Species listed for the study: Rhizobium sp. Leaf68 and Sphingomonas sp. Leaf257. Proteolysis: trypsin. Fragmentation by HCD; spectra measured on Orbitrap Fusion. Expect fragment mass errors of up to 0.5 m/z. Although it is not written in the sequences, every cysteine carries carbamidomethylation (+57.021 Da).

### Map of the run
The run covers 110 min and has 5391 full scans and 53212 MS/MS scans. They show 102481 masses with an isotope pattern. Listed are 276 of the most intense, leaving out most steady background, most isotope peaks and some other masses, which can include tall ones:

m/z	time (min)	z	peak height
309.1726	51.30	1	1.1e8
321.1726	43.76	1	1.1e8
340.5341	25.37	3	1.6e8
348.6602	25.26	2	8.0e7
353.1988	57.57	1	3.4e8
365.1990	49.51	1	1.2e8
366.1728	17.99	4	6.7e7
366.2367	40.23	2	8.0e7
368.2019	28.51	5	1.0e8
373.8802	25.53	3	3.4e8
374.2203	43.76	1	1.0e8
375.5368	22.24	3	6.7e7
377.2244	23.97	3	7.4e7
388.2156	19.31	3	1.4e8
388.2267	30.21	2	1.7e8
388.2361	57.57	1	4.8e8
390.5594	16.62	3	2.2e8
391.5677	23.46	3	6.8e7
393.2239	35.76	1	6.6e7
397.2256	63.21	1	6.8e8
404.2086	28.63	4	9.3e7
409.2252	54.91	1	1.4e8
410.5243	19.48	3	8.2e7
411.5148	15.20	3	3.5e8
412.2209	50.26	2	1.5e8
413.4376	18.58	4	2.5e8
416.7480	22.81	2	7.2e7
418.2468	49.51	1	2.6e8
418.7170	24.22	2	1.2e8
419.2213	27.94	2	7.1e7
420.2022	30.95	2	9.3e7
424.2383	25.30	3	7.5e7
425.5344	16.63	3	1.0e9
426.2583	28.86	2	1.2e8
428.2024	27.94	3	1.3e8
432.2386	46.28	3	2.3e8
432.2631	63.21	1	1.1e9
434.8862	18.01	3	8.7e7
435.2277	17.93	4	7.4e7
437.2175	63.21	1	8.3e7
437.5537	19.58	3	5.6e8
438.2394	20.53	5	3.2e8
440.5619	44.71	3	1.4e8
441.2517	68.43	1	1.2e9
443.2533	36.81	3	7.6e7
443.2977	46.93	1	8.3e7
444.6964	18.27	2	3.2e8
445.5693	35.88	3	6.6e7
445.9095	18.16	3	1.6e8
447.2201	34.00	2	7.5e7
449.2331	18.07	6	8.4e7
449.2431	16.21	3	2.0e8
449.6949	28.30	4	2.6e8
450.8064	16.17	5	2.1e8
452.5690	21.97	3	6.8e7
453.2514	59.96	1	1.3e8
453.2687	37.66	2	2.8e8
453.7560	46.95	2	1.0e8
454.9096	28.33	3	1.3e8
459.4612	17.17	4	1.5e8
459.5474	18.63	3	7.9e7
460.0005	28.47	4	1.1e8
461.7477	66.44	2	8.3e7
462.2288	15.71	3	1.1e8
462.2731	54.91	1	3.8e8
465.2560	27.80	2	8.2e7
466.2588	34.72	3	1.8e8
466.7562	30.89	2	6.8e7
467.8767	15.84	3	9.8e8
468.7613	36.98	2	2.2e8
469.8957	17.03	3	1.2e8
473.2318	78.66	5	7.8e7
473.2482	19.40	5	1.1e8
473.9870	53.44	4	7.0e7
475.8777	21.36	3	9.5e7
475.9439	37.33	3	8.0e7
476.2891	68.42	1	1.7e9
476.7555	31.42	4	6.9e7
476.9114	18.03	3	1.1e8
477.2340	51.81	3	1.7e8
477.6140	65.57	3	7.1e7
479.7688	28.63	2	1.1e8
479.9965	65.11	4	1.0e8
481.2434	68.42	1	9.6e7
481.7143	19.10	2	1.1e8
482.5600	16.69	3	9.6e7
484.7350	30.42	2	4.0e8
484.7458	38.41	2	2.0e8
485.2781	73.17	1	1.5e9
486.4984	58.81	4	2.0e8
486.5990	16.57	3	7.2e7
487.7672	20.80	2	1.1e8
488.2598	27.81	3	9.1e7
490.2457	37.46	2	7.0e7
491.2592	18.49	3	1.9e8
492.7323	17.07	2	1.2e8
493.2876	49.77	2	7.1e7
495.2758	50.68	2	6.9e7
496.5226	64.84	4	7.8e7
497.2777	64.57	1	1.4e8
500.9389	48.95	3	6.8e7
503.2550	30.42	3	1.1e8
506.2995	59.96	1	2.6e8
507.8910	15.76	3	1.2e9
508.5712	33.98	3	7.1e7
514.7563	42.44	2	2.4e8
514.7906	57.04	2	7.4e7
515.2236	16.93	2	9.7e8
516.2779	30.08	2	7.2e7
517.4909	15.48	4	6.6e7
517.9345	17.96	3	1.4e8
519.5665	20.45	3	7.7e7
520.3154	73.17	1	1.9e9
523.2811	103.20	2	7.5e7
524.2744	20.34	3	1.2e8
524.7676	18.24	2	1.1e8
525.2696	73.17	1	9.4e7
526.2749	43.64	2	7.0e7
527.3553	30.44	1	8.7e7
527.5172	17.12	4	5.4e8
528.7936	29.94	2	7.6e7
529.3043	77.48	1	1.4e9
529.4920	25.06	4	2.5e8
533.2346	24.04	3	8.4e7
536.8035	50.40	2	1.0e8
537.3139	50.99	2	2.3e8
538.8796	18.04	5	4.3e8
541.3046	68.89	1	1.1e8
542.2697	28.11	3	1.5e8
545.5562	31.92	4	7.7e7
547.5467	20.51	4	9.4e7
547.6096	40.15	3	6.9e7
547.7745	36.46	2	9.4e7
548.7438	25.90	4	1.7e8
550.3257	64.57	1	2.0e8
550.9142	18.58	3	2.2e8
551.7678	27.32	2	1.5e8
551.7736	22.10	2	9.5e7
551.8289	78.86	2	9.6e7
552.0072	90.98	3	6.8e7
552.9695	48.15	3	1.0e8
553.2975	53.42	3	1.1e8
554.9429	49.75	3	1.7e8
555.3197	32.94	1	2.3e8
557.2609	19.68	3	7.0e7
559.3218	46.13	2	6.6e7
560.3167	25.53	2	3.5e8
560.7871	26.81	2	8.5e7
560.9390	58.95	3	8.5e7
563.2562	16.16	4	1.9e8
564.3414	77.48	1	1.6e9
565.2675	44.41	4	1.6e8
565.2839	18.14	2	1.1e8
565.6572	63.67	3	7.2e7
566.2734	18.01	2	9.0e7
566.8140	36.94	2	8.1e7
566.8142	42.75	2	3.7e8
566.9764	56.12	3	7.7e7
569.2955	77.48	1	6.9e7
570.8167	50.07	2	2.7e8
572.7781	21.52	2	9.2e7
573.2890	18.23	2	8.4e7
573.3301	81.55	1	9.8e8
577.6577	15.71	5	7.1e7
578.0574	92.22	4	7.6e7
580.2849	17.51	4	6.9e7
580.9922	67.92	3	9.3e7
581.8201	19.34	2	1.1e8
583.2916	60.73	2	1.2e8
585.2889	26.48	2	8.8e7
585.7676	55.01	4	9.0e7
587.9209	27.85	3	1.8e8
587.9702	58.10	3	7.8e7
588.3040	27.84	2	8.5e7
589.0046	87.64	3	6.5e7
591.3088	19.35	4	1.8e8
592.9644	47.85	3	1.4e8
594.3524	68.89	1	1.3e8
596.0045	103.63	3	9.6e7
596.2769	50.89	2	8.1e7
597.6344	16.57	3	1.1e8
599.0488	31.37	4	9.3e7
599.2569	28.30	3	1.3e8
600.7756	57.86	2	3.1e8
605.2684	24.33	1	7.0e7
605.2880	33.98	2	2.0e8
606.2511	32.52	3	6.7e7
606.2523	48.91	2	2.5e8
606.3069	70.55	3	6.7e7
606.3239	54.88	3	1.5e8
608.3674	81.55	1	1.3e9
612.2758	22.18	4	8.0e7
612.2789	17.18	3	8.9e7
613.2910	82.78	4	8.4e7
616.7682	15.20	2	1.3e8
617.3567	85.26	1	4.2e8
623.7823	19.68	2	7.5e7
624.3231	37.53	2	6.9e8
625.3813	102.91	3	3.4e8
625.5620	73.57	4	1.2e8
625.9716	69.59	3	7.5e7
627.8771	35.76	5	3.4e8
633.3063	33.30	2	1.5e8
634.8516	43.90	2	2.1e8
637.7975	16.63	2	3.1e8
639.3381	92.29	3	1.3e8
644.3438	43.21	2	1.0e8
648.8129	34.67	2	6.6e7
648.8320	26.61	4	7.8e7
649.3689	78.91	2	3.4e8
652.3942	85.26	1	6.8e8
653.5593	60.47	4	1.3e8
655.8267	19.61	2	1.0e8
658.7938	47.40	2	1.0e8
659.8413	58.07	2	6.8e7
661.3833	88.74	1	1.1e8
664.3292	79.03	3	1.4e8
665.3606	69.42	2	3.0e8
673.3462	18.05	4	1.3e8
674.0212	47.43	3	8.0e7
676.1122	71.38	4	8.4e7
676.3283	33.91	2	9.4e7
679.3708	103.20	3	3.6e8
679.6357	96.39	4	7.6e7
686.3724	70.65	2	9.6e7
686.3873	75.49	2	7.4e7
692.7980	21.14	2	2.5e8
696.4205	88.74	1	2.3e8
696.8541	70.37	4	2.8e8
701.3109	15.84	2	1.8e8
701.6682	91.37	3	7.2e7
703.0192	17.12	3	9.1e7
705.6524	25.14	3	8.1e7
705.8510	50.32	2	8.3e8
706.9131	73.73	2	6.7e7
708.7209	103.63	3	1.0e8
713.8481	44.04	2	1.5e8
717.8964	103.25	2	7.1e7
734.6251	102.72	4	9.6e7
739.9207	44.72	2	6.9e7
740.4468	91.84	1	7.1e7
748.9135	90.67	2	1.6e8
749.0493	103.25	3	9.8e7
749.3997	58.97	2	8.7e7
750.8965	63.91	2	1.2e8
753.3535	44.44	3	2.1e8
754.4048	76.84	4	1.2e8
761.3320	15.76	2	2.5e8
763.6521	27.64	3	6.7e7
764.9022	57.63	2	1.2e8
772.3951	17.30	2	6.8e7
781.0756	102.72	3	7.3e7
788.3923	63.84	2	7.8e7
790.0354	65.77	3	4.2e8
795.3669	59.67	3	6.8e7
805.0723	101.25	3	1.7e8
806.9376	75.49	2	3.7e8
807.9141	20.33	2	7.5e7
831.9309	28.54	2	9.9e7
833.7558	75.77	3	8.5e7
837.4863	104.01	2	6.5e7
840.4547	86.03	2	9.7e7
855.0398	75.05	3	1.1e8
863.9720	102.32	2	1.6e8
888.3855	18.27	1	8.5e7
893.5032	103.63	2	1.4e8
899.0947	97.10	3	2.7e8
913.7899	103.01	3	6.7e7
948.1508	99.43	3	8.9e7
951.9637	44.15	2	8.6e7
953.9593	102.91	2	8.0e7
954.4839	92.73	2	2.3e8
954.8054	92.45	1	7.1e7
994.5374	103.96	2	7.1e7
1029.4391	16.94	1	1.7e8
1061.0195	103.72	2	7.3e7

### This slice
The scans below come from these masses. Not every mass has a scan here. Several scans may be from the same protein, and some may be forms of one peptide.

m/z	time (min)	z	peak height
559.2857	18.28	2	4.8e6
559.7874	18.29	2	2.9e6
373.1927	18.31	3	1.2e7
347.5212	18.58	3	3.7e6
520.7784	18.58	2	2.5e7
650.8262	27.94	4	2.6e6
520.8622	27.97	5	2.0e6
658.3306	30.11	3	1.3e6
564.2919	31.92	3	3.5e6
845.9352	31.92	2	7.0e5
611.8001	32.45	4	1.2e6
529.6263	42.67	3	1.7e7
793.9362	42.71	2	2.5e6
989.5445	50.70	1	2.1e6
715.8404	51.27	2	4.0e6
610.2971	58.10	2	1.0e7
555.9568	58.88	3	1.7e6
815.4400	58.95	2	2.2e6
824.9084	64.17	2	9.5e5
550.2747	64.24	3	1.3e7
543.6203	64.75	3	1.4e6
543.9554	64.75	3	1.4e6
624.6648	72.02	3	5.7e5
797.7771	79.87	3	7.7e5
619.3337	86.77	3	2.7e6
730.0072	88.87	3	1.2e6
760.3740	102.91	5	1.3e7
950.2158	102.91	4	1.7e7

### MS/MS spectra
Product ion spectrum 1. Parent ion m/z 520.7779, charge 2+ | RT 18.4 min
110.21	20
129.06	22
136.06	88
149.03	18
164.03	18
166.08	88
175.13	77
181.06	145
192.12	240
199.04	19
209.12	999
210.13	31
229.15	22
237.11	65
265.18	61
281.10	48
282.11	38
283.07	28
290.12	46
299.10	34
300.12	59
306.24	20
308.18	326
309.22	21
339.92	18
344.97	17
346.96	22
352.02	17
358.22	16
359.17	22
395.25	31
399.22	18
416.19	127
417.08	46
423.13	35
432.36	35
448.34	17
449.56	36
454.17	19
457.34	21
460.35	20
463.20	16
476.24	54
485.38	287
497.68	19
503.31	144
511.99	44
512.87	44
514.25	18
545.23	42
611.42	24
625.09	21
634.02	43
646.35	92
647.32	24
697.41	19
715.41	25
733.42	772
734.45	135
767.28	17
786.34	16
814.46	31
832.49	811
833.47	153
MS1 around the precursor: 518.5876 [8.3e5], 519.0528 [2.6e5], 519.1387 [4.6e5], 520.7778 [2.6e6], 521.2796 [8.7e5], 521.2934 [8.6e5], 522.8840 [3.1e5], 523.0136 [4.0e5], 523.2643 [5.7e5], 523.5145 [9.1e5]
Candidates, best first:
1. AHVSTEGLAR [99%]
Source protein: Phosphoglycerate kinase (pgk, A0A7Y7QRY5, Sphingomonas sanguinis)
Matched peaks: y1 175.13 | y3 359.17 | y4 416.19 | y5 545.23 | y6 646.35 | y7 733.42 | y8 832.49 | y9^2 485.38 | b2 209.12 | b3 308.18 | b4 395.25 | y2-17 229.15 | y7-18 715.41 | y8-18 814.46 | b2-17 192.12 | b3-18 290.12 | a2 181.06 | y4 13C 417.08 | y6 13C 647.32 | y7 13C 734.45 | y8 13C 833.47

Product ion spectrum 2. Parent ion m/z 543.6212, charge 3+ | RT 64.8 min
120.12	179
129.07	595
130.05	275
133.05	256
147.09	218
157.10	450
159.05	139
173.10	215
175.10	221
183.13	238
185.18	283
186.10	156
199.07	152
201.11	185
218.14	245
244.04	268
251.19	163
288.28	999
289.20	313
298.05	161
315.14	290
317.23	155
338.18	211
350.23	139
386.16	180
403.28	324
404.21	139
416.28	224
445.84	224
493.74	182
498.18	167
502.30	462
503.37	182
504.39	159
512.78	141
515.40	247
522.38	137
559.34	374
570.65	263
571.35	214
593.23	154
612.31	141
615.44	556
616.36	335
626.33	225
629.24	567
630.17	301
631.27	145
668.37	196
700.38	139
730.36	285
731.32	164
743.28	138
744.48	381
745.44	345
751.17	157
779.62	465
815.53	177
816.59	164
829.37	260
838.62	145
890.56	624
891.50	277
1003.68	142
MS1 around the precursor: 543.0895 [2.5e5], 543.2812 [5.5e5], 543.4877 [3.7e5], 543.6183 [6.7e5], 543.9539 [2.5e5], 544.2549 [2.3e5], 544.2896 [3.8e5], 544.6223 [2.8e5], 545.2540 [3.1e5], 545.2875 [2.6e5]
Candidates, best first:
1. AGCTVHLPYDVVVAK [99%]
Source protein: Phosphoglycerate kinase (pgk, A0A7Y7QRY5, Sphingomonas sanguinis)
Matched peaks: y1 147.09 | y2 218.14 | y3 317.23 | y4 416.28 | y5 515.40 | y8 890.56 | y8^2 445.84 | y9 1003.68 | y9^2 502.30 | y13^2 751.17 | y14^2 779.62 | b2 129.07 | b6 626.33 | y2-17 201.11 | y8 13C 891.50

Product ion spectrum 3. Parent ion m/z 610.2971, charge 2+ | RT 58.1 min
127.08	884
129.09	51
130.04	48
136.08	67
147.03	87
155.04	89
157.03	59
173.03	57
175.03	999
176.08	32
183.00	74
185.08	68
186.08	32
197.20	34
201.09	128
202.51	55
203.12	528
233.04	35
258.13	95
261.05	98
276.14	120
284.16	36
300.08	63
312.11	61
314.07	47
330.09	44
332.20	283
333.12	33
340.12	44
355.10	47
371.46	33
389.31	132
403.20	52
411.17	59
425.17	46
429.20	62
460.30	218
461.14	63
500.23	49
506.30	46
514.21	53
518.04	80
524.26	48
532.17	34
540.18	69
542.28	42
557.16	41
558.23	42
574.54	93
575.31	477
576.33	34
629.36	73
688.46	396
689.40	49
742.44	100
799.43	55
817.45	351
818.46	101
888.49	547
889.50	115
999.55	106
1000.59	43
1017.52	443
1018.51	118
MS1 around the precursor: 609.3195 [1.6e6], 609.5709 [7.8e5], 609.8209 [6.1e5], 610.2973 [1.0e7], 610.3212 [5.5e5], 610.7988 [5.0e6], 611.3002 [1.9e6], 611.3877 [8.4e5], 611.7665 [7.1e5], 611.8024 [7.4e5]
Candidates, best first:
1. AMEAELDALEK [99%]
Source protein: Phosphoglycerate kinase (pgk, A0A7Y7QRY5, Sphingomonas sanguinis)
Matched peaks: y1 147.03 | y2 276.14 | y3 389.31 | y4 460.30 | y5 575.31 | y6 688.46 | y7 817.45 | y8 888.49 | y9 1017.52 | b2 203.12 | b3 332.20 | b4 403.20 | b5 532.17 | y1-18 129.09 | y2-18 258.13 | y5-17 558.23 | y7-18 799.43 | y9-18 999.55 | b2-18 185.08 | b3-18 314.07 | b5-18 514.21 | b7-18 742.44 | a2 175.03 | y4 13C 461.14 | y5 13C 576.33 | y6 13C 689.40 | y7 13C 818.46 | y8 13C 889.50 | y9 13C 1018.51

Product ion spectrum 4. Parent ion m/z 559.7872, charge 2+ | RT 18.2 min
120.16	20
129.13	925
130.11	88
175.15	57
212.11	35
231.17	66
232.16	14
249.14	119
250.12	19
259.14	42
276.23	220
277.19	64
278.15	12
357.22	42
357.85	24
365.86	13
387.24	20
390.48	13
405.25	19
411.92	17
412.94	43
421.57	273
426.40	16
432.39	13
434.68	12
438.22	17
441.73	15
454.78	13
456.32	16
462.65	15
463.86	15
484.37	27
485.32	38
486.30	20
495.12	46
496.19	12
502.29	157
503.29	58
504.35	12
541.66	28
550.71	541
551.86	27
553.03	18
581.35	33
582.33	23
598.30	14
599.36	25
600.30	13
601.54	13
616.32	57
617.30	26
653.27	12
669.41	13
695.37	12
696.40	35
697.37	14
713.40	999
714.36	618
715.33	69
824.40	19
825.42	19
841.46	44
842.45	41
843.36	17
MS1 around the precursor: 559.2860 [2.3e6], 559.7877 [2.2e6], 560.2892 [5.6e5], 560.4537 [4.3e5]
Candidates, best first:
1. EFKPNPETR via the M+1 peak [99%]
Source protein: Phosphoglycerate kinase (pgk, A0A7Y7QRY5, Sphingomonas sanguinis)
Matched peaks: y1 175.15 | y2 276.23 | y6 713.40 | y7 841.46 | b2 277.19 | b7 842.45 | a2 249.14 | y7^2 or b7^2 421.57 | y4 or b4 502.29 | precursor-18^2 550.71 | b7 13C 843.36

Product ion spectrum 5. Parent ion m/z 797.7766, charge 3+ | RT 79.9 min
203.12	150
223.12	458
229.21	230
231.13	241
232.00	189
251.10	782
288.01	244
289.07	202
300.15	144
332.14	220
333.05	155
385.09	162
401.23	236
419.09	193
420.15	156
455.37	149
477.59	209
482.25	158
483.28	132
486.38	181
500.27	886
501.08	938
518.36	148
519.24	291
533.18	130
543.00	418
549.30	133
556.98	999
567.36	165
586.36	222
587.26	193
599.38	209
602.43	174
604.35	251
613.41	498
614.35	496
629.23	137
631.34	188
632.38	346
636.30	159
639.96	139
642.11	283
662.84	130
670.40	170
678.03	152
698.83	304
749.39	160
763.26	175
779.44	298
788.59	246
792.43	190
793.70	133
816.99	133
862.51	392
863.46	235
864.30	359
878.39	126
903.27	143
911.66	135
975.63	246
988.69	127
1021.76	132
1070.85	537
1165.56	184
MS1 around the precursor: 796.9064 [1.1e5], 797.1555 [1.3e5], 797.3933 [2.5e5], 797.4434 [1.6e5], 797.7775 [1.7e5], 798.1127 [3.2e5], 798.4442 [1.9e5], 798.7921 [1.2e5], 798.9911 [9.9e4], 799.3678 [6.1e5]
Candidates, best first:
1. HLVGKVDHLIIGGGMANTFLAAR via the M+1 peak [99%]
Source protein: Phosphoglycerate kinase (pgk, A0A7Y7QRY5, Sphingomonas sanguinis)
Matched peaks: y7 792.43 | y12 1165.56 | y13^2 639.96 | y21^2 1070.85 | b2 251.10 | b7 749.39 | b9^2 500.27 | b10^2 556.98 | b11^2 613.41 | b12^2 642.11 | b13^2 670.40 | b14^2 698.83 | y2-17 229.21 | y3-17 300.15 | b3-18 332.14 | b5-17 518.36 | a2 223.12

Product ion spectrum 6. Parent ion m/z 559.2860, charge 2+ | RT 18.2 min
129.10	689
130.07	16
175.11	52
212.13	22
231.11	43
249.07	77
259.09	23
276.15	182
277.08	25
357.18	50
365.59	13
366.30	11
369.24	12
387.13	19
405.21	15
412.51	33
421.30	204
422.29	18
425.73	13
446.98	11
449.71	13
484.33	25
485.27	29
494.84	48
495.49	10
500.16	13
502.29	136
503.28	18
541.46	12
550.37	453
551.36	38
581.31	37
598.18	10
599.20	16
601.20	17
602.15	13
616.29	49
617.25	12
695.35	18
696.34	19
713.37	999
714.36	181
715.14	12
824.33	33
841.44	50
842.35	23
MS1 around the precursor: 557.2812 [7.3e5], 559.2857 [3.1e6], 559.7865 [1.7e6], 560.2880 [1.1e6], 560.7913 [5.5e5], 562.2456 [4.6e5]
Candidates, best first:
1. EFKPNPETR [99%]
Source protein: Phosphoglycerate kinase (pgk, A0A7Y7QRY5, Sphingomonas sanguinis)
Matched peaks: y1 175.11 | y2 276.15 | y6 713.37 | y7 841.44 | y7^2 421.30 | y8^2 494.84 | b2 277.08 | b7 842.35 | a2 249.07 | y4 or b4 502.29 | precursor-18^2 550.37 | y6 13C 714.36

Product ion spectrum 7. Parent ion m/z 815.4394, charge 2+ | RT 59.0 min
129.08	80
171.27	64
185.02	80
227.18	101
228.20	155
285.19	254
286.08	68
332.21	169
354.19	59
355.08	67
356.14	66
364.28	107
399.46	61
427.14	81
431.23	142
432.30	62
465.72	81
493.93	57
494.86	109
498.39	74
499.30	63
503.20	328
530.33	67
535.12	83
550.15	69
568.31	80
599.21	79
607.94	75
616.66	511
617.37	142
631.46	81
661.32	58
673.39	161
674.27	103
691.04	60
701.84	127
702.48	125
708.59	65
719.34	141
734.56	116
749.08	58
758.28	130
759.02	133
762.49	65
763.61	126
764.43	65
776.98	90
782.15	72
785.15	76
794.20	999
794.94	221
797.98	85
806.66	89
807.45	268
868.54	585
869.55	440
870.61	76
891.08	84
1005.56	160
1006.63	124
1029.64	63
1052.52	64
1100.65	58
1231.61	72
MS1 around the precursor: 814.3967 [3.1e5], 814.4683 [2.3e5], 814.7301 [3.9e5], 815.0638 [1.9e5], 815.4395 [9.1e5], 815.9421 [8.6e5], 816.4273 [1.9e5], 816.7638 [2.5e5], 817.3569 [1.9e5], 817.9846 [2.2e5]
Candidates, best first:
1. (+43.01)-ALGNPEHPVAAVVGGAK [80%]
2. other [20%]
Source protein: Phosphoglycerate kinase (pgk, A0A7Y7QRY5, Sphingomonas sanguinis), if the peptide is right
Matched peaks: y4 332.21 | y5 431.23 | y6 530.33 | y10 868.54 | y11 1005.56 | y11^2 503.20 | y12^2 568.31 | y13 1231.61 | y13^2 616.66 | y14^2 673.39 | y15^2 701.84 | b2 228.20 | b3 285.19 | b7 762.49 | b10 1029.64 | b11 1100.65 | y1-18 129.08 | precursor-18^2 806.66 | y11 13C 1006.63

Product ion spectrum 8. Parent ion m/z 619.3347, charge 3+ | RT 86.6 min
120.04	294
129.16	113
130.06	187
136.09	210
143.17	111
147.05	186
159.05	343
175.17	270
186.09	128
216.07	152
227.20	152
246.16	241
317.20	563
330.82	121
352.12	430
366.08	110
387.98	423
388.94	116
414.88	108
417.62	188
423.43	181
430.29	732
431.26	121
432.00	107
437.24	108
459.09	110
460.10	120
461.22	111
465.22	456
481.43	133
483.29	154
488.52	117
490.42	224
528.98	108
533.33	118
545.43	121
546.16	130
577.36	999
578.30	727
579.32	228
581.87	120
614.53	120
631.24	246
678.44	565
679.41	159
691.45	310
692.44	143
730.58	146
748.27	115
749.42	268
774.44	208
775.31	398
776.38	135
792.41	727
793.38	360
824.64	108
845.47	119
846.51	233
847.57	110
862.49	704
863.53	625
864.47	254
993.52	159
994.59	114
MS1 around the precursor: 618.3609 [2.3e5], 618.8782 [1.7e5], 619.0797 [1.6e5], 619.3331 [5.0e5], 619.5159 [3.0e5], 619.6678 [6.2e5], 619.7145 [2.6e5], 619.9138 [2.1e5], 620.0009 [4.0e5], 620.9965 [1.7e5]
Candidates, best first:
1. VDHLIIGGGMANTFLAAR [99%]
Source protein: Phosphoglycerate kinase (pgk, A0A7Y7QRY5, Sphingomonas sanguinis)
Matched peaks: y1 175.17 | y2 246.16 | y3 317.20 | y3^2 159.05 | y4 430.29 | y5 577.36 | y6 678.44 | y7 792.41 | b3 352.12 | b4 465.22 | b6 691.45 | b9 862.49 | b9^2 432.00 | b10 993.52 | y7-18 774.44 | y8-18 845.47 | a4 437.24 | immonium F 120.04 | y4 13C 431.26 | y6 13C 679.41 | b6 13C 692.44 | y7 13C 793.38

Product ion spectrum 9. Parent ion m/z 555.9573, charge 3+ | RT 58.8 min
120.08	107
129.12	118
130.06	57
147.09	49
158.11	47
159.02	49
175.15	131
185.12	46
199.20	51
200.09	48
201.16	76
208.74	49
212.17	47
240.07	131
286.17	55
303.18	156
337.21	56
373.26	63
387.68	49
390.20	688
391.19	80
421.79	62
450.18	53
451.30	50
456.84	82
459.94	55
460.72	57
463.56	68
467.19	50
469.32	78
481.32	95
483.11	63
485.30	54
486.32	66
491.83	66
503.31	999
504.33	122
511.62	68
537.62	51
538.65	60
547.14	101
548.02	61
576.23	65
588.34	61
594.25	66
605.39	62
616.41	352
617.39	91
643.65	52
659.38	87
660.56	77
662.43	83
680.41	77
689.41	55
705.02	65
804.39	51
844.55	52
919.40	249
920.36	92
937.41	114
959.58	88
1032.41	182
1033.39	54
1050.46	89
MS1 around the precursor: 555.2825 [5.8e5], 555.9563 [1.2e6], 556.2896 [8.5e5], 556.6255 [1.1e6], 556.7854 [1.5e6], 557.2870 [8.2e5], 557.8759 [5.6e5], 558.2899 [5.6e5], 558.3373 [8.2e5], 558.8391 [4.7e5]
Candidates, best first:
1. EQAQHIDDIILSGAR [99%]
Source protein: TetR/AcrR family transcriptional regulator (HKX05_05575, A0A147IPU3, Sphingomonas sanguinis)
Matched peaks: y1 175.15 | y3 303.18 | y4 390.20 | y5 503.31 | y6 616.41 | y8 844.55 | y9 959.58 | y11^2 605.39 | y13^2 705.02 | b5 594.25 | b8 937.41 | b8^2 469.32 | b9 1050.46 | y1-17 158.11 | y3-17 286.17 | y5-18 485.30 | y5-17 486.32 | b2-18 240.07 | b5-18 576.23 | b6-18 689.41 | b7-18 804.39 | b8-18 919.40 | b9-18 1032.41 | y4 13C 391.19 | y5 13C 504.33 | y6 13C 617.39 | b8-18 13C 920.36 | b9-18 13C 1033.39

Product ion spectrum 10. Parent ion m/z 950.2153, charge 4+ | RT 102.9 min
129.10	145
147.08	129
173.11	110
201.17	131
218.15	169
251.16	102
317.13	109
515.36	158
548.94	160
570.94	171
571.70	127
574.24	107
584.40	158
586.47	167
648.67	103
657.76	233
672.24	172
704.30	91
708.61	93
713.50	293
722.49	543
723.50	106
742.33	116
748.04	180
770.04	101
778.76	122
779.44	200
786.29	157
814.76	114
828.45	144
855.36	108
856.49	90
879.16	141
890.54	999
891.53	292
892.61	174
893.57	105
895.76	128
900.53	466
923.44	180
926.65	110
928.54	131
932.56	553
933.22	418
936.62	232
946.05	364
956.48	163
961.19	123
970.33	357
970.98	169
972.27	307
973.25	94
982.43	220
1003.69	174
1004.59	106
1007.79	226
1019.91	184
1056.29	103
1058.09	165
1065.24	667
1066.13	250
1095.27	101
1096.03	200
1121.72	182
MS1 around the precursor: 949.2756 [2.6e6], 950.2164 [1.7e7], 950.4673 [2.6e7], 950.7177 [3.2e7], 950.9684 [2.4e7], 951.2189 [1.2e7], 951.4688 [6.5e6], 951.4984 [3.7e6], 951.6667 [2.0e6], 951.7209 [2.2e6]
Compared with scan 2, the neutral mass is about 2168.99 Da heavier. Shared peaks include that scan's y1, y2, y3, y5, y8 and y9.
Candidates, best first:
1. SLCEHDLTGTAEEILDAADKAGCTVHLPYDVVVAK [99%]
Source protein: Phosphoglycerate kinase (pgk, A0A7Y7QRY5, Sphingomonas sanguinis)
Matched peaks: y1 147.08 | y2 218.15 | y3 317.13 | y5 515.36 | y8 890.54 | y9 1003.69 | y10^2 570.94 | y16^2 879.16 | y17^2 936.62 | y18^2 972.27 | y19^2 1007.79 | y19^3 672.24 | y20^2 1065.24 | y21^2 1121.72 | y25^3 895.76 | y30^3 1058.09 | b2 201.17 | b6 742.33 | b7 855.36 | b8 956.48 | b12^2 657.76 | b13^2 722.49 | b17^2 928.54 | b26^3 932.56 | b27^3 970.33 | y1-18 129.10 | a2 173.11 | precursor-18^4 946.05 | y8 13C 891.53 | y9 13C 1004.59

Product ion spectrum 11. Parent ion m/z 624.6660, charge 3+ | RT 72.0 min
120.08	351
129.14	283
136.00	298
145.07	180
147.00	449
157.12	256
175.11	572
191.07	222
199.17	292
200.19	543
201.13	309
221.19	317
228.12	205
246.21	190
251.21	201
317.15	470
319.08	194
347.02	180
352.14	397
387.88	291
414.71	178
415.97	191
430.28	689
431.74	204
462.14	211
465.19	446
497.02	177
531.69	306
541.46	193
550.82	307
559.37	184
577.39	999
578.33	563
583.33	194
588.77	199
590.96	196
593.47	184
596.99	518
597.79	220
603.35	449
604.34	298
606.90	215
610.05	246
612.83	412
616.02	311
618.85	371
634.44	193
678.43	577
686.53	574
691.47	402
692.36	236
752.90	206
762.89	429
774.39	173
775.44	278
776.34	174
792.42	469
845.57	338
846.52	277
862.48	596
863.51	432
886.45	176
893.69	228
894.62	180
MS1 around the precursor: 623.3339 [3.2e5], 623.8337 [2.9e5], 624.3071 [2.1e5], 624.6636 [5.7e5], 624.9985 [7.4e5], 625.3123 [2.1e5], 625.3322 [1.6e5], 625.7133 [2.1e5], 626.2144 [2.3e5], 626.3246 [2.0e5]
Compared with scan 8, this peptide measures about 15.99 Da heavier. The peaks in common include scan 8's b9^2, y1, y2, y3, y4, y5, y6 and y7.
Candidates, best first:
1. VDHLIIGGGM(+15.99)ANTFLAAR [99%]
Source protein: Phosphoglycerate kinase (pgk, A0A7Y7QRY5, Sphingomonas sanguinis)
Matched peaks: y1 175.11 | y2 246.21 | y3 317.15 | y4 430.28 | y5 577.39 | y6 678.43 | y7 792.42 | y8 863.51 | b3 352.14 | b4 465.19 | b6 691.47 | b9 862.48 | b9^2 431.74 | y1-18 157.12 | y2-18 228.12 | y5-18 559.37 | y7-18 774.39 | y7-17 775.44 | b12-18^2 588.77 | precursor-18^3 618.85 | immonium F 120.08 | b6 13C 692.36 | y7-17 13C 776.34

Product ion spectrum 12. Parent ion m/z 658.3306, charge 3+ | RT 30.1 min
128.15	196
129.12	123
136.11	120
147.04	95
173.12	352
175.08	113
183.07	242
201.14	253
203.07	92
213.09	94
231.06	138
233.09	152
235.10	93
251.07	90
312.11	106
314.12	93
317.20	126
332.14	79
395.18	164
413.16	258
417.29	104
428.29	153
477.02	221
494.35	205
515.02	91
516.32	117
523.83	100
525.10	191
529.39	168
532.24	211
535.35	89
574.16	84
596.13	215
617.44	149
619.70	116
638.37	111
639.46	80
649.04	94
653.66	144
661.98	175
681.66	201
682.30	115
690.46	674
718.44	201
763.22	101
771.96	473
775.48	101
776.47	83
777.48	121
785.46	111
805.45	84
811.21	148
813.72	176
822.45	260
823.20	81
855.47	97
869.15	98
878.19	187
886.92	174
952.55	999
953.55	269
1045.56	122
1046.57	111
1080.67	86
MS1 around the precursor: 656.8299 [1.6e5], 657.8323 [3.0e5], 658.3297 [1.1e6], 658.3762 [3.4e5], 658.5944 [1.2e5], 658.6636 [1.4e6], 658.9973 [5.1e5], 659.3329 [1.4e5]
Candidates, best first:
1. VTETYGNQQPHTTVIER [99%]
Source protein: Uncharacterized protein (NS258_17960, A0A147J3V1, Sphingomonas sanguinis)
Matched peaks: y1 175.08 | y3 417.29 | y4 516.32 | y5 617.44 | y6 718.44 | y7 855.47 | y8 952.55 | y8^2 477.02 | y9 1080.67 | y11^2 661.98 | y12^2 690.46 | y13^2 771.96 | y14^2 822.45 | y15^2 886.92 | b2 201.14 | b2-18 183.07 | b4-18 413.16 | a2 173.12 | immonium Y 136.11 | y8 13C 953.55

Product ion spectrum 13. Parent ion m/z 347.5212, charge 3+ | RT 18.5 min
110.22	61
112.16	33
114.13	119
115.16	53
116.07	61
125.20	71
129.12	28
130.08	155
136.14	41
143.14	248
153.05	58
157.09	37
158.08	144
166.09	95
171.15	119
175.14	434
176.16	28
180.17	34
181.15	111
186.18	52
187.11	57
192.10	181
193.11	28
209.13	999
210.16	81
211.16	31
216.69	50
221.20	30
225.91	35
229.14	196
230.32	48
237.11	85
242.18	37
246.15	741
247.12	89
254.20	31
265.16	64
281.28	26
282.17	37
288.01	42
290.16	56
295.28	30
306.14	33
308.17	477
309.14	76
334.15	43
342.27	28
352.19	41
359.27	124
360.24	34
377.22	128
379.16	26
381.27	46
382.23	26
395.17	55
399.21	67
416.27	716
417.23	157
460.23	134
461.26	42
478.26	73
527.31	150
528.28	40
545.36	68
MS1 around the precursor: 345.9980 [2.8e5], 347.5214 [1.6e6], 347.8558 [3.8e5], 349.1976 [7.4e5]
Same neutral mass as scan 1, in a different charge state and at about the same time. The peaks in common include scan 1's b2, b3, b4, y1, y3, y4 and y5.
Candidates, best first:
1. AHVSTEGLAR [99%]
Source protein: Phosphoglycerate kinase (pgk, A0A7Y7QRY5, Sphingomonas sanguinis)
Matched peaks: y1 175.14 | y2 246.15 | y3 359.27 | y4 416.27 | y5 545.36 | b2 209.13 | b3 308.17 | b4 395.17 | y1-17 158.08 | y2-17 229.14 | y5-18 527.31 | b3-18 290.16 | b4-18 377.22 | a2 181.15 | y3 13C 360.24 | y4 13C 417.23

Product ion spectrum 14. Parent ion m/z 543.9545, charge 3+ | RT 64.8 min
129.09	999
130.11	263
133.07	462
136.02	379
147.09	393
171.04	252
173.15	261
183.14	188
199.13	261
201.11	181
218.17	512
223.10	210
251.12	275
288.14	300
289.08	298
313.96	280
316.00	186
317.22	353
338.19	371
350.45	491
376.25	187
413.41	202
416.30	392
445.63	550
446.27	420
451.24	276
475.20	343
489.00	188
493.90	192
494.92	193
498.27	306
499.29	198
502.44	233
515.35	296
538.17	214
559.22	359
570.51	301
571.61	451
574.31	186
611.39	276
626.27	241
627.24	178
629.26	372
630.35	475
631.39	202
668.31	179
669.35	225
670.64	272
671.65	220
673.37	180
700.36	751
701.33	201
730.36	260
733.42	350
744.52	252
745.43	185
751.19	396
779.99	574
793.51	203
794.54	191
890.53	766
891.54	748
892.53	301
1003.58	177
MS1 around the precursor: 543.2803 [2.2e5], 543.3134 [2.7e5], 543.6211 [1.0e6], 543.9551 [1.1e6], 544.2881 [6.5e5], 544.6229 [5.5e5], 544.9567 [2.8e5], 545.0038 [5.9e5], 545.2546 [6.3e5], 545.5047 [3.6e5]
Candidates, best first:
1. AGCTVHLPYDVVVAK via the M+1 peak [99%]
Source protein: Phosphoglycerate kinase (pgk, A0A7Y7QRY5, Sphingomonas sanguinis)
Matched peaks: y1 147.09 | y2 218.17 | y3 317.22 | y4 416.30 | y5 515.35 | y6 630.35 | y7 793.51 | y8 890.53 | y8^2 445.63 | y9 1003.58 | y9^2 502.44 | y13^2 751.19 | b2 129.09 | b6 626.27 | y2-17 201.11 | y11-18^2 611.39 | immonium Y 136.02 | y6 13C 631.39

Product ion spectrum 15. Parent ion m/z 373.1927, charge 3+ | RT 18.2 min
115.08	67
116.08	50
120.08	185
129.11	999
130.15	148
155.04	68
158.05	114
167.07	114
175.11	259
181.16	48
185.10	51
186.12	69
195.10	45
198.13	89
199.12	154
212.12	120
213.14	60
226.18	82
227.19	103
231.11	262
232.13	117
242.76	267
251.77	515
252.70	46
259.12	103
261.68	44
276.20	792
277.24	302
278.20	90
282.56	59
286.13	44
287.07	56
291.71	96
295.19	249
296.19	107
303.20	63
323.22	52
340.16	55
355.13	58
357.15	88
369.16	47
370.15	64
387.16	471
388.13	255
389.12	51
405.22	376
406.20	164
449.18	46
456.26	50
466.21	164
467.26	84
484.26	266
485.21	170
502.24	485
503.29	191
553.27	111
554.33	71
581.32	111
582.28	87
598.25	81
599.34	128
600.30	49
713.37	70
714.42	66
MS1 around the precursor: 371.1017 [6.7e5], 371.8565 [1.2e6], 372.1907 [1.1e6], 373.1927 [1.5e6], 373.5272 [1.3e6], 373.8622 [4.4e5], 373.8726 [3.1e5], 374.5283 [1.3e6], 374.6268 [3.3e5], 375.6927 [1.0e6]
Candidates, best first:
1. EFKPNPETR [99%]
Source protein: Phosphoglycerate kinase (pgk, A0A7Y7QRY5, Sphingomonas sanguinis)
Matched peaks: y1 175.11 | y2 276.20 | b4-18^2 or y4-18^2 242.76 | y4^2 or b4^2 251.77 | b2-18 or y2-17 259.12 | y6^2 or b6^2 357.15 | b3-18 or y3-18 387.16 | y3 or b3 405.22 | b4-18 or y4-18 484.26 | y4 or b4 502.24 | immonium F 120.08

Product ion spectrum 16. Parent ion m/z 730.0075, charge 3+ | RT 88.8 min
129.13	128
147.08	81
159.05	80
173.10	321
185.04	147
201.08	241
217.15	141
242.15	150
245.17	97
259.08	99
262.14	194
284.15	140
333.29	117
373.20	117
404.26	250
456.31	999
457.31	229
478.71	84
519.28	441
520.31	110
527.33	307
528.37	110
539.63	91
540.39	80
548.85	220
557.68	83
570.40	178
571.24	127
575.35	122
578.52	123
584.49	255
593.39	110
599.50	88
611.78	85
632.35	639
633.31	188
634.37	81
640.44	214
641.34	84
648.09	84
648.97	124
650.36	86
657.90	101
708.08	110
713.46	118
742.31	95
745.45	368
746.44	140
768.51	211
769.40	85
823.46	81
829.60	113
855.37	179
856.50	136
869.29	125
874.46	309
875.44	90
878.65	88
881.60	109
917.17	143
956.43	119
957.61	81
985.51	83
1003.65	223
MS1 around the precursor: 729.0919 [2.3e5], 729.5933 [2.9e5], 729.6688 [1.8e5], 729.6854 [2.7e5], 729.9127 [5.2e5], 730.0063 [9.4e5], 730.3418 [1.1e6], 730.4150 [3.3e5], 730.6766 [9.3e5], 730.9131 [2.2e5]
Compared with scan 10, the neutral mass is about 1609.83 Da lighter. Recurring here: scan 10's b2, b6, b7, b8, b12^2 and y1.
Candidates, best first:
1. SLCEHDLTGTAEEILDAADK [99%]
Source protein: Phosphoglycerate kinase (pgk, A0A7Y7QRY5, Sphingomonas sanguinis)
Matched peaks: y1 147.08 | y2 262.14 | y3 333.29 | y4 404.26 | y5 519.28 | y6 632.35 | y7 745.45 | y7^2 373.20 | y8 874.46 | y9 1003.65 | b2 201.08 | b6 742.31 | b7 855.37 | b8 956.43 | b8^2 478.71 | b10^2 557.68 | b11^2 593.39 | b12^2 657.90 | y1-18 129.13 | y2-17 245.17 | b12-18^2 648.97 | b13-18^2 713.46 | a2 173.10 | y5 13C 520.31 | y6 13C 633.31 | y7 13C 746.44 | y8 13C 875.44 | b8 13C 957.61

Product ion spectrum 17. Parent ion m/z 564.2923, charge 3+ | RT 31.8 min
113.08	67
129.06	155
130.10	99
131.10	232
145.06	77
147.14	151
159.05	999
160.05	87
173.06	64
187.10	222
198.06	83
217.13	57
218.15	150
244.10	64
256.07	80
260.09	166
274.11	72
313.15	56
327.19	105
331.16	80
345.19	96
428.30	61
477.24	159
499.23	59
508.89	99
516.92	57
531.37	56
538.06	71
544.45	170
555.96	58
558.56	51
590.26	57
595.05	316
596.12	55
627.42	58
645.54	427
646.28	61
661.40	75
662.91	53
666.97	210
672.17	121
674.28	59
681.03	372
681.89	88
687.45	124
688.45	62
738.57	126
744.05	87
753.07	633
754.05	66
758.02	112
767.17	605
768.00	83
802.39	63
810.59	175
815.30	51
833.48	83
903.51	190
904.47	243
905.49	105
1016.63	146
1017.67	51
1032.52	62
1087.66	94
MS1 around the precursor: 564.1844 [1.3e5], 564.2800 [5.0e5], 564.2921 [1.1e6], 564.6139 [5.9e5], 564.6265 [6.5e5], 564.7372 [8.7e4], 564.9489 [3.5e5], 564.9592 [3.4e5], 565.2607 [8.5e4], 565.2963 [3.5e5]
Candidates, best first:
1. SVGDTAKKAGDAISGDAK [99%]
Source protein: Uncharacterized protein (NS258_17960, A0A147J3V1, Sphingomonas sanguinis)
Matched peaks: y1 147.14 | y2 218.15 | y5 477.24 | y6 590.26 | y7 661.40 | y9 833.48 | y10 904.47 | y11 1032.52 | y11^2 516.92 | y11^3 345.19 | y14^2 666.97 | y16^2 753.07 | y17^2 802.39 | b2 187.10 | b3 244.10 | b6 531.37 | y1-18 129.06 | y16-18^2 744.05 | a2 159.05 | a4 or y7^2 331.16 | y10 13C 905.49

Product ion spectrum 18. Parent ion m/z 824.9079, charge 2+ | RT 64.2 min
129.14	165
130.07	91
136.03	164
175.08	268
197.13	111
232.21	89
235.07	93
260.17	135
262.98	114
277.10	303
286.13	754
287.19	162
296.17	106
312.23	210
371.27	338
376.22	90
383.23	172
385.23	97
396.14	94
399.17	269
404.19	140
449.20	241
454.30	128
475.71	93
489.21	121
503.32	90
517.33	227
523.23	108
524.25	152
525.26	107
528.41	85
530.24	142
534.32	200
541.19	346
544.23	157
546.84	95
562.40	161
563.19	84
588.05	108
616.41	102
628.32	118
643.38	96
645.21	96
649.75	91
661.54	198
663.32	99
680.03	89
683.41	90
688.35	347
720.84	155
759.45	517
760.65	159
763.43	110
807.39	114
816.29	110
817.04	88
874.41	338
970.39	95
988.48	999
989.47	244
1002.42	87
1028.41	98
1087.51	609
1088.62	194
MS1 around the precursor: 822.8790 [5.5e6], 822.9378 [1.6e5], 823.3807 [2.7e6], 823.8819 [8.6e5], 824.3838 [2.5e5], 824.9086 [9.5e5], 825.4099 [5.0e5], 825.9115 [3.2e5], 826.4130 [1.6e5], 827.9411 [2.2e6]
Candidates, best first:
1. LGDLYVNDAFSAAHR [99%]
Source protein: Phosphoglycerate kinase (pgk, A0A7Y7QRY5, Sphingomonas sanguinis)
Matched peaks: y1 175.08 | y2 312.23 | y3 383.23 | y4 454.30 | y5 541.19 | y6 688.35 | y7 759.45 | y8 874.41 | y9 988.48 | y10 1087.51 | b3 286.13 | b4 399.17 | b5 562.40 | y5-18 523.23 | y5-17 524.25 | b5-18 544.23 | b6-18 643.38 | a5 534.32 | a4 or y7-18^2 371.27 | immonium Y 136.03 | y7 13C 760.65 | y9 13C 989.47 | y10 13C 1088.62

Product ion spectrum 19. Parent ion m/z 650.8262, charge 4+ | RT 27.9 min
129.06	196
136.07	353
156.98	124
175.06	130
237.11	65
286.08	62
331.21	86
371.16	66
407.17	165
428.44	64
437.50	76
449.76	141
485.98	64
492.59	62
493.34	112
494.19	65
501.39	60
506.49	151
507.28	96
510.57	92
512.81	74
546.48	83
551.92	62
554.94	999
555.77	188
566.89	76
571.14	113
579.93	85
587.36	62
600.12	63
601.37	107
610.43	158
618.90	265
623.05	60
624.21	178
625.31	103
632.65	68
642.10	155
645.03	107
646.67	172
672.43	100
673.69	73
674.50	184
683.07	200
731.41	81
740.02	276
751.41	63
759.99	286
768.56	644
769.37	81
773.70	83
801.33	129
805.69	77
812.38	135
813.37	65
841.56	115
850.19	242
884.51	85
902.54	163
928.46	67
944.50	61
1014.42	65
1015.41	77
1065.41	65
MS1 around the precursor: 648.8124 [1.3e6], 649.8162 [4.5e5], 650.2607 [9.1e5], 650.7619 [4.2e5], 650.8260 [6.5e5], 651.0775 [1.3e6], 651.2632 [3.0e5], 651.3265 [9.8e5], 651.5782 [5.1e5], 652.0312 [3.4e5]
Candidates, best first:
1. ADERVTETYGNQQPHTTVIERR [99%]
Source protein: Uncharacterized protein (NS258_17960, A0A147J3V1, Sphingomonas sanguinis)
Matched peaks: y1 175.06 | y2 331.21 | y8^2 506.49 | y9^2 554.94 | y12^2 740.02 | y13^2 768.56 | y13^3 512.81 | y14^2 850.19 | y17^2 1015.41 | b5 571.14 | b5^2 286.08 | b7 801.33 | b8 902.54 | b9 1065.41 | b18^2 1014.42 | y1-18 156.98 | b8-18 884.51 | b11^2 or y10^2 618.90 | y5 or b6 672.43 | y11^2 or b12^2 683.07 | precursor-18^4 646.67 | immonium Y 136.07

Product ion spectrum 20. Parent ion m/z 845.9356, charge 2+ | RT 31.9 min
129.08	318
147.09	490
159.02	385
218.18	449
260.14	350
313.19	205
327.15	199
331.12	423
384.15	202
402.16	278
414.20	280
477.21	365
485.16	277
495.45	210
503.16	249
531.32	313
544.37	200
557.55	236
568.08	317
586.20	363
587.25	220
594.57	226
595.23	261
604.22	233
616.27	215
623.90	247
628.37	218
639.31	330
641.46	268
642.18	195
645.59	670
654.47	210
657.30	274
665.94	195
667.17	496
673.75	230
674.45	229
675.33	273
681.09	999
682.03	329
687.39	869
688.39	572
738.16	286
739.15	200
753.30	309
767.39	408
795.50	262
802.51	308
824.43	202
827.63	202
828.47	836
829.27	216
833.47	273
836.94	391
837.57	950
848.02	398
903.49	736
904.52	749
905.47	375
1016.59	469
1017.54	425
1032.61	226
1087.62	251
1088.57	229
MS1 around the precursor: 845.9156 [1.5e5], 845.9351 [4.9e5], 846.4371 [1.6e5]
The same neutral mass as scan 17, in a different charge state and at about the same time. Recurring here: scan 17's y1, y2, y5, y9, y10, y11, y14^2 and y17^2.
Candidates, best first:
1. SVGDTAKKAGDAISGDAK [99%]
Source protein: Uncharacterized protein (NS258_17960, A0A147J3V1, Sphingomonas sanguinis)
Matched peaks: y1 147.09 | y2 218.18 | y5 477.21 | y9 833.47 | y10 904.52 | y11 1032.61 | y13^2 616.27 | y14^2 667.17 | y17^2 802.51 | b6 531.32 | y1-18 129.08 | b7-18 641.46 | b7-17 642.18 | a2 159.02 | a6 503.16 | precursor-18^2 836.94 | y10 13C 905.47

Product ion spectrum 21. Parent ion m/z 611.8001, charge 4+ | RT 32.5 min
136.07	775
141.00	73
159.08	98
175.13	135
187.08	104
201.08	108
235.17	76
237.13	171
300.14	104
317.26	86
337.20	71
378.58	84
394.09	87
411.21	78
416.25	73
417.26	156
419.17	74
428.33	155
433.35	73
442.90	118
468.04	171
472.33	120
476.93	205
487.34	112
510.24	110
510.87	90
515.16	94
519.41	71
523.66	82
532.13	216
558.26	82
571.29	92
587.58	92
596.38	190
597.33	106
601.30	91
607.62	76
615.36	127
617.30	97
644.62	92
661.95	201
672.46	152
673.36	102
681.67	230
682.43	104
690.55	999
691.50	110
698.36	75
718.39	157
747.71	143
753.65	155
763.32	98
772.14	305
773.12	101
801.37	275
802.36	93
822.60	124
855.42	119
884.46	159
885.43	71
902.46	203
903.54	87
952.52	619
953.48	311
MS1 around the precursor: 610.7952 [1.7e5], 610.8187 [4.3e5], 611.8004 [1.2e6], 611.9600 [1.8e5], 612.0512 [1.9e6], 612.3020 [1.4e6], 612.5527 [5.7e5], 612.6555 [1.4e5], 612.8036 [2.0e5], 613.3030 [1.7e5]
Against scan 19, this peptide measures about 156.10 Da lighter. Recurring here: that scan's b5, b7, b8 and y1. Moved by the same mass, divided by the ion's charge: that scan's y8^2 to 428.33 (y7^2 here), y9^2 to 476.93 (y8^2 here), y12^2 to 661.95 (y11^2 here), y13^2 to 690.55 (y12^2 here), y14^2 to 772.14 (y13^2 here).
Candidates, best first:
1. ADERVTETYGNQQPHTTVIER [99%]
Source protein: Uncharacterized protein (NS258_17960, A0A147J3V1, Sphingomonas sanguinis)
Matched peaks: y1 175.13 | y3 417.26 | y5 617.30 | y6 718.39 | y7 855.42 | y7^2 428.33 | y8 952.52 | y8^2 476.93 | y11^2 661.95 | y12^2 690.55 | y13^2 772.14 | y14^2 822.60 | b2 187.08 | b4 472.33 | b5 571.29 | b6 672.46 | b7 801.37 | b8 902.46 | b8-18 884.46 | a2 159.08 | precursor-18^4 607.62 | immonium Y 136.07 | b7 13C 802.36 | b8 13C 903.54 | y8 13C 953.48

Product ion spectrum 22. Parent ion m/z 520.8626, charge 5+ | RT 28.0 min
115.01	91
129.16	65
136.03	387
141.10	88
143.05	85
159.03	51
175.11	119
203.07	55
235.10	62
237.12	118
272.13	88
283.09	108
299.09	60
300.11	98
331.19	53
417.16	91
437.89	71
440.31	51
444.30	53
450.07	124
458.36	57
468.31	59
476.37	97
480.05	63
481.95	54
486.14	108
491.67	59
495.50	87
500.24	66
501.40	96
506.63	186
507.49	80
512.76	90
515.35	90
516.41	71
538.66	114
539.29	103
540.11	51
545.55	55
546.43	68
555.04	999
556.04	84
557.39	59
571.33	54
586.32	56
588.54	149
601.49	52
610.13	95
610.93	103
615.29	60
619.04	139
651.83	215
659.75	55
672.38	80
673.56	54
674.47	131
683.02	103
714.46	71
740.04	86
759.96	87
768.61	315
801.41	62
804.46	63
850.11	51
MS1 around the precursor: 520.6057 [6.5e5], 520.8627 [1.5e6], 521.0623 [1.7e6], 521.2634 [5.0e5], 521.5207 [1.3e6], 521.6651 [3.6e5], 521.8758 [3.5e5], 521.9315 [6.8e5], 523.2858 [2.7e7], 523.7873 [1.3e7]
The same neutral mass as scan 19, in a different charge state and at about the same time. The peaks in common include that scan's b7, y1, y2, y9^2, y12^2, y13^2, y13^3 and y14^2.
Candidates, best first:
1. ADERVTETYGNQQPHTTVIERR [99%]
Source protein: Uncharacterized protein (NS258_17960, A0A147J3V1, Sphingomonas sanguinis)
Matched peaks: y1 175.11 | y2 331.19 | y7^2 437.89 | y9^2 555.04 | y12^2 740.04 | y13^2 768.61 | y13^3 512.76 | y14^2 850.11 | b5 571.33 | b7 801.41 | b11^2 or y10^2 619.04 | y5 or b6 672.38 | y11^2 or b12^2 683.02 | immonium Y 136.03

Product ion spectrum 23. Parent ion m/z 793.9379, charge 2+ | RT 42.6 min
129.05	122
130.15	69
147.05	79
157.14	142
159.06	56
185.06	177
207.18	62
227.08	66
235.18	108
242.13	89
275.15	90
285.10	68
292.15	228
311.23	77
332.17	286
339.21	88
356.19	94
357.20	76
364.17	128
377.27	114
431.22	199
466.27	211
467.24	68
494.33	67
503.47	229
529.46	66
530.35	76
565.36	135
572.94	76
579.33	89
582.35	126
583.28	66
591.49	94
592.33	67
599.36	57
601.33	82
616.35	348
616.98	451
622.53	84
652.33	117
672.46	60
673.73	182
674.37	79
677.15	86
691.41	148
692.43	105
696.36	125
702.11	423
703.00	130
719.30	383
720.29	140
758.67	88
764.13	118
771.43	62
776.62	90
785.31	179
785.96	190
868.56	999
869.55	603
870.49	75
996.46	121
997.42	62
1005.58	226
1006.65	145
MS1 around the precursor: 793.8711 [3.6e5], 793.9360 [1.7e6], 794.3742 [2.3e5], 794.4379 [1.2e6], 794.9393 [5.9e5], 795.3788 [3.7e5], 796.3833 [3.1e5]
Candidates, best first:
1. ALGNPEHPVAAVVGGAK [99%]
Source protein: Phosphoglycerate kinase (pgk, A0A7Y7QRY5, Sphingomonas sanguinis)
Matched peaks: y1 147.05 | y3 275.15 | y4 332.17 | y5 431.22 | y6 530.35 | y7 601.33 | y8 672.46 | y9 771.43 | y10 868.56 | y11 1005.58 | y11^2 503.47 | y13^2 616.35 | y15^2 702.11 | y16^2 758.67 | b2 185.06 | b3 242.13 | b4 356.19 | b6 582.35 | b7 719.30 | y1-18 129.05 | b4-17 339.21 | a2 157.14 | a7 691.41 | b7 13C 720.29 | y10 13C 869.55 | y11 13C 1006.65

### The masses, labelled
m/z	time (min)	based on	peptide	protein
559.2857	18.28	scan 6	EFKPNPETR	pgk
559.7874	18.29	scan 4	EFKPNPETR via the M+1 peak	pgk
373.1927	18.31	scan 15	EFKPNPETR	pgk
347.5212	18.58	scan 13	AHVSTEGLAR	pgk
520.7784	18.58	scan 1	AHVSTEGLAR	pgk
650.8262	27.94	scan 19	ADERVTETYGNQQPHTTVIERR	Uncharacterized protein (A0A147J3V1)
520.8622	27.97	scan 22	ADERVTETYGNQQPHTTVIERR	Uncharacterized protein (A0A147J3V1)
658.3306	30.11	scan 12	VTETYGNQQPHTTVIER	Uncharacterized protein (A0A147J3V1)
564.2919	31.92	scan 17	SVGDTAKKAGDAISGDAK	Uncharacterized protein (A0A147J3V1)
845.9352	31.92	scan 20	SVGDTAKKAGDAISGDAK	Uncharacterized protein (A0A147J3V1)
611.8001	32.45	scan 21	ADERVTETYGNQQPHTTVIER	Uncharacterized protein (A0A147J3V1)
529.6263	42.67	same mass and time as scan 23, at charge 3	ALGNPEHPVAAVVGGAK	pgk
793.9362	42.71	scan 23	ALGNPEHPVAAVVGGAK	pgk
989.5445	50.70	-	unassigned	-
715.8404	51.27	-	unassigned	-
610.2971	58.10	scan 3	AMEAELDALEK	pgk
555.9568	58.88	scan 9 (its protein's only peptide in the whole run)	EQAQHIDDIILSGAR	TetR/AcrR family transcriptional regulator (A0A147IPU3) (rests on one peptide)
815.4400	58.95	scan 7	(+43.01)-ALGNPEHPVAAVVGGAK (uncertain)	pgk, if the peptide is right
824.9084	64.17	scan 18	LGDLYVNDAFSAAHR	pgk
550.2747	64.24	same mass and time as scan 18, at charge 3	LGDLYVNDAFSAAHR	pgk
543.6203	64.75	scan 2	AGCTVHLPYDVVVAK	pgk
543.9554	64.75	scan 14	AGCTVHLPYDVVVAK via the M+1 peak	pgk
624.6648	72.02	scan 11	VDHLIIGGGM(+15.99)ANTFLAAR	pgk
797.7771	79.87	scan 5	HLVGKVDHLIIGGGMANTFLAAR via the M+1 peak	pgk
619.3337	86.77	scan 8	VDHLIIGGGMANTFLAAR	pgk
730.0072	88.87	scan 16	SLCEHDLTGTAEEILDAADK	pgk
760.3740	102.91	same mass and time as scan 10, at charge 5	SLCEHDLTGTAEEILDAADKAGCTVHLPYDVVVAK	pgk
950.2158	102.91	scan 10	SLCEHDLTGTAEEILDAADKAGCTVHLPYDVVVAK	pgk

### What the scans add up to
- Scans 1, 2, 3, 4, 5, 6, 8, 10, 11, 13, 14, 15, 16, 18 and 23: 10 peptides of Phosphoglycerate kinase (pgk, A0A7Y7QRY5, Sphingomonas sanguinis). These scans cover residues 140-164, 173-200, 210-232 and 239-282 of its 399 residues. Scan 7 may belong here too.
- Scans 12, 17, 19, 20, 21 and 22: 4 peptides of Uncharacterized protein (NS258_17960, A0A147J3V1, Sphingomonas sanguinis). These scans cover residues 2-23 and 66-83 of its 83 residues.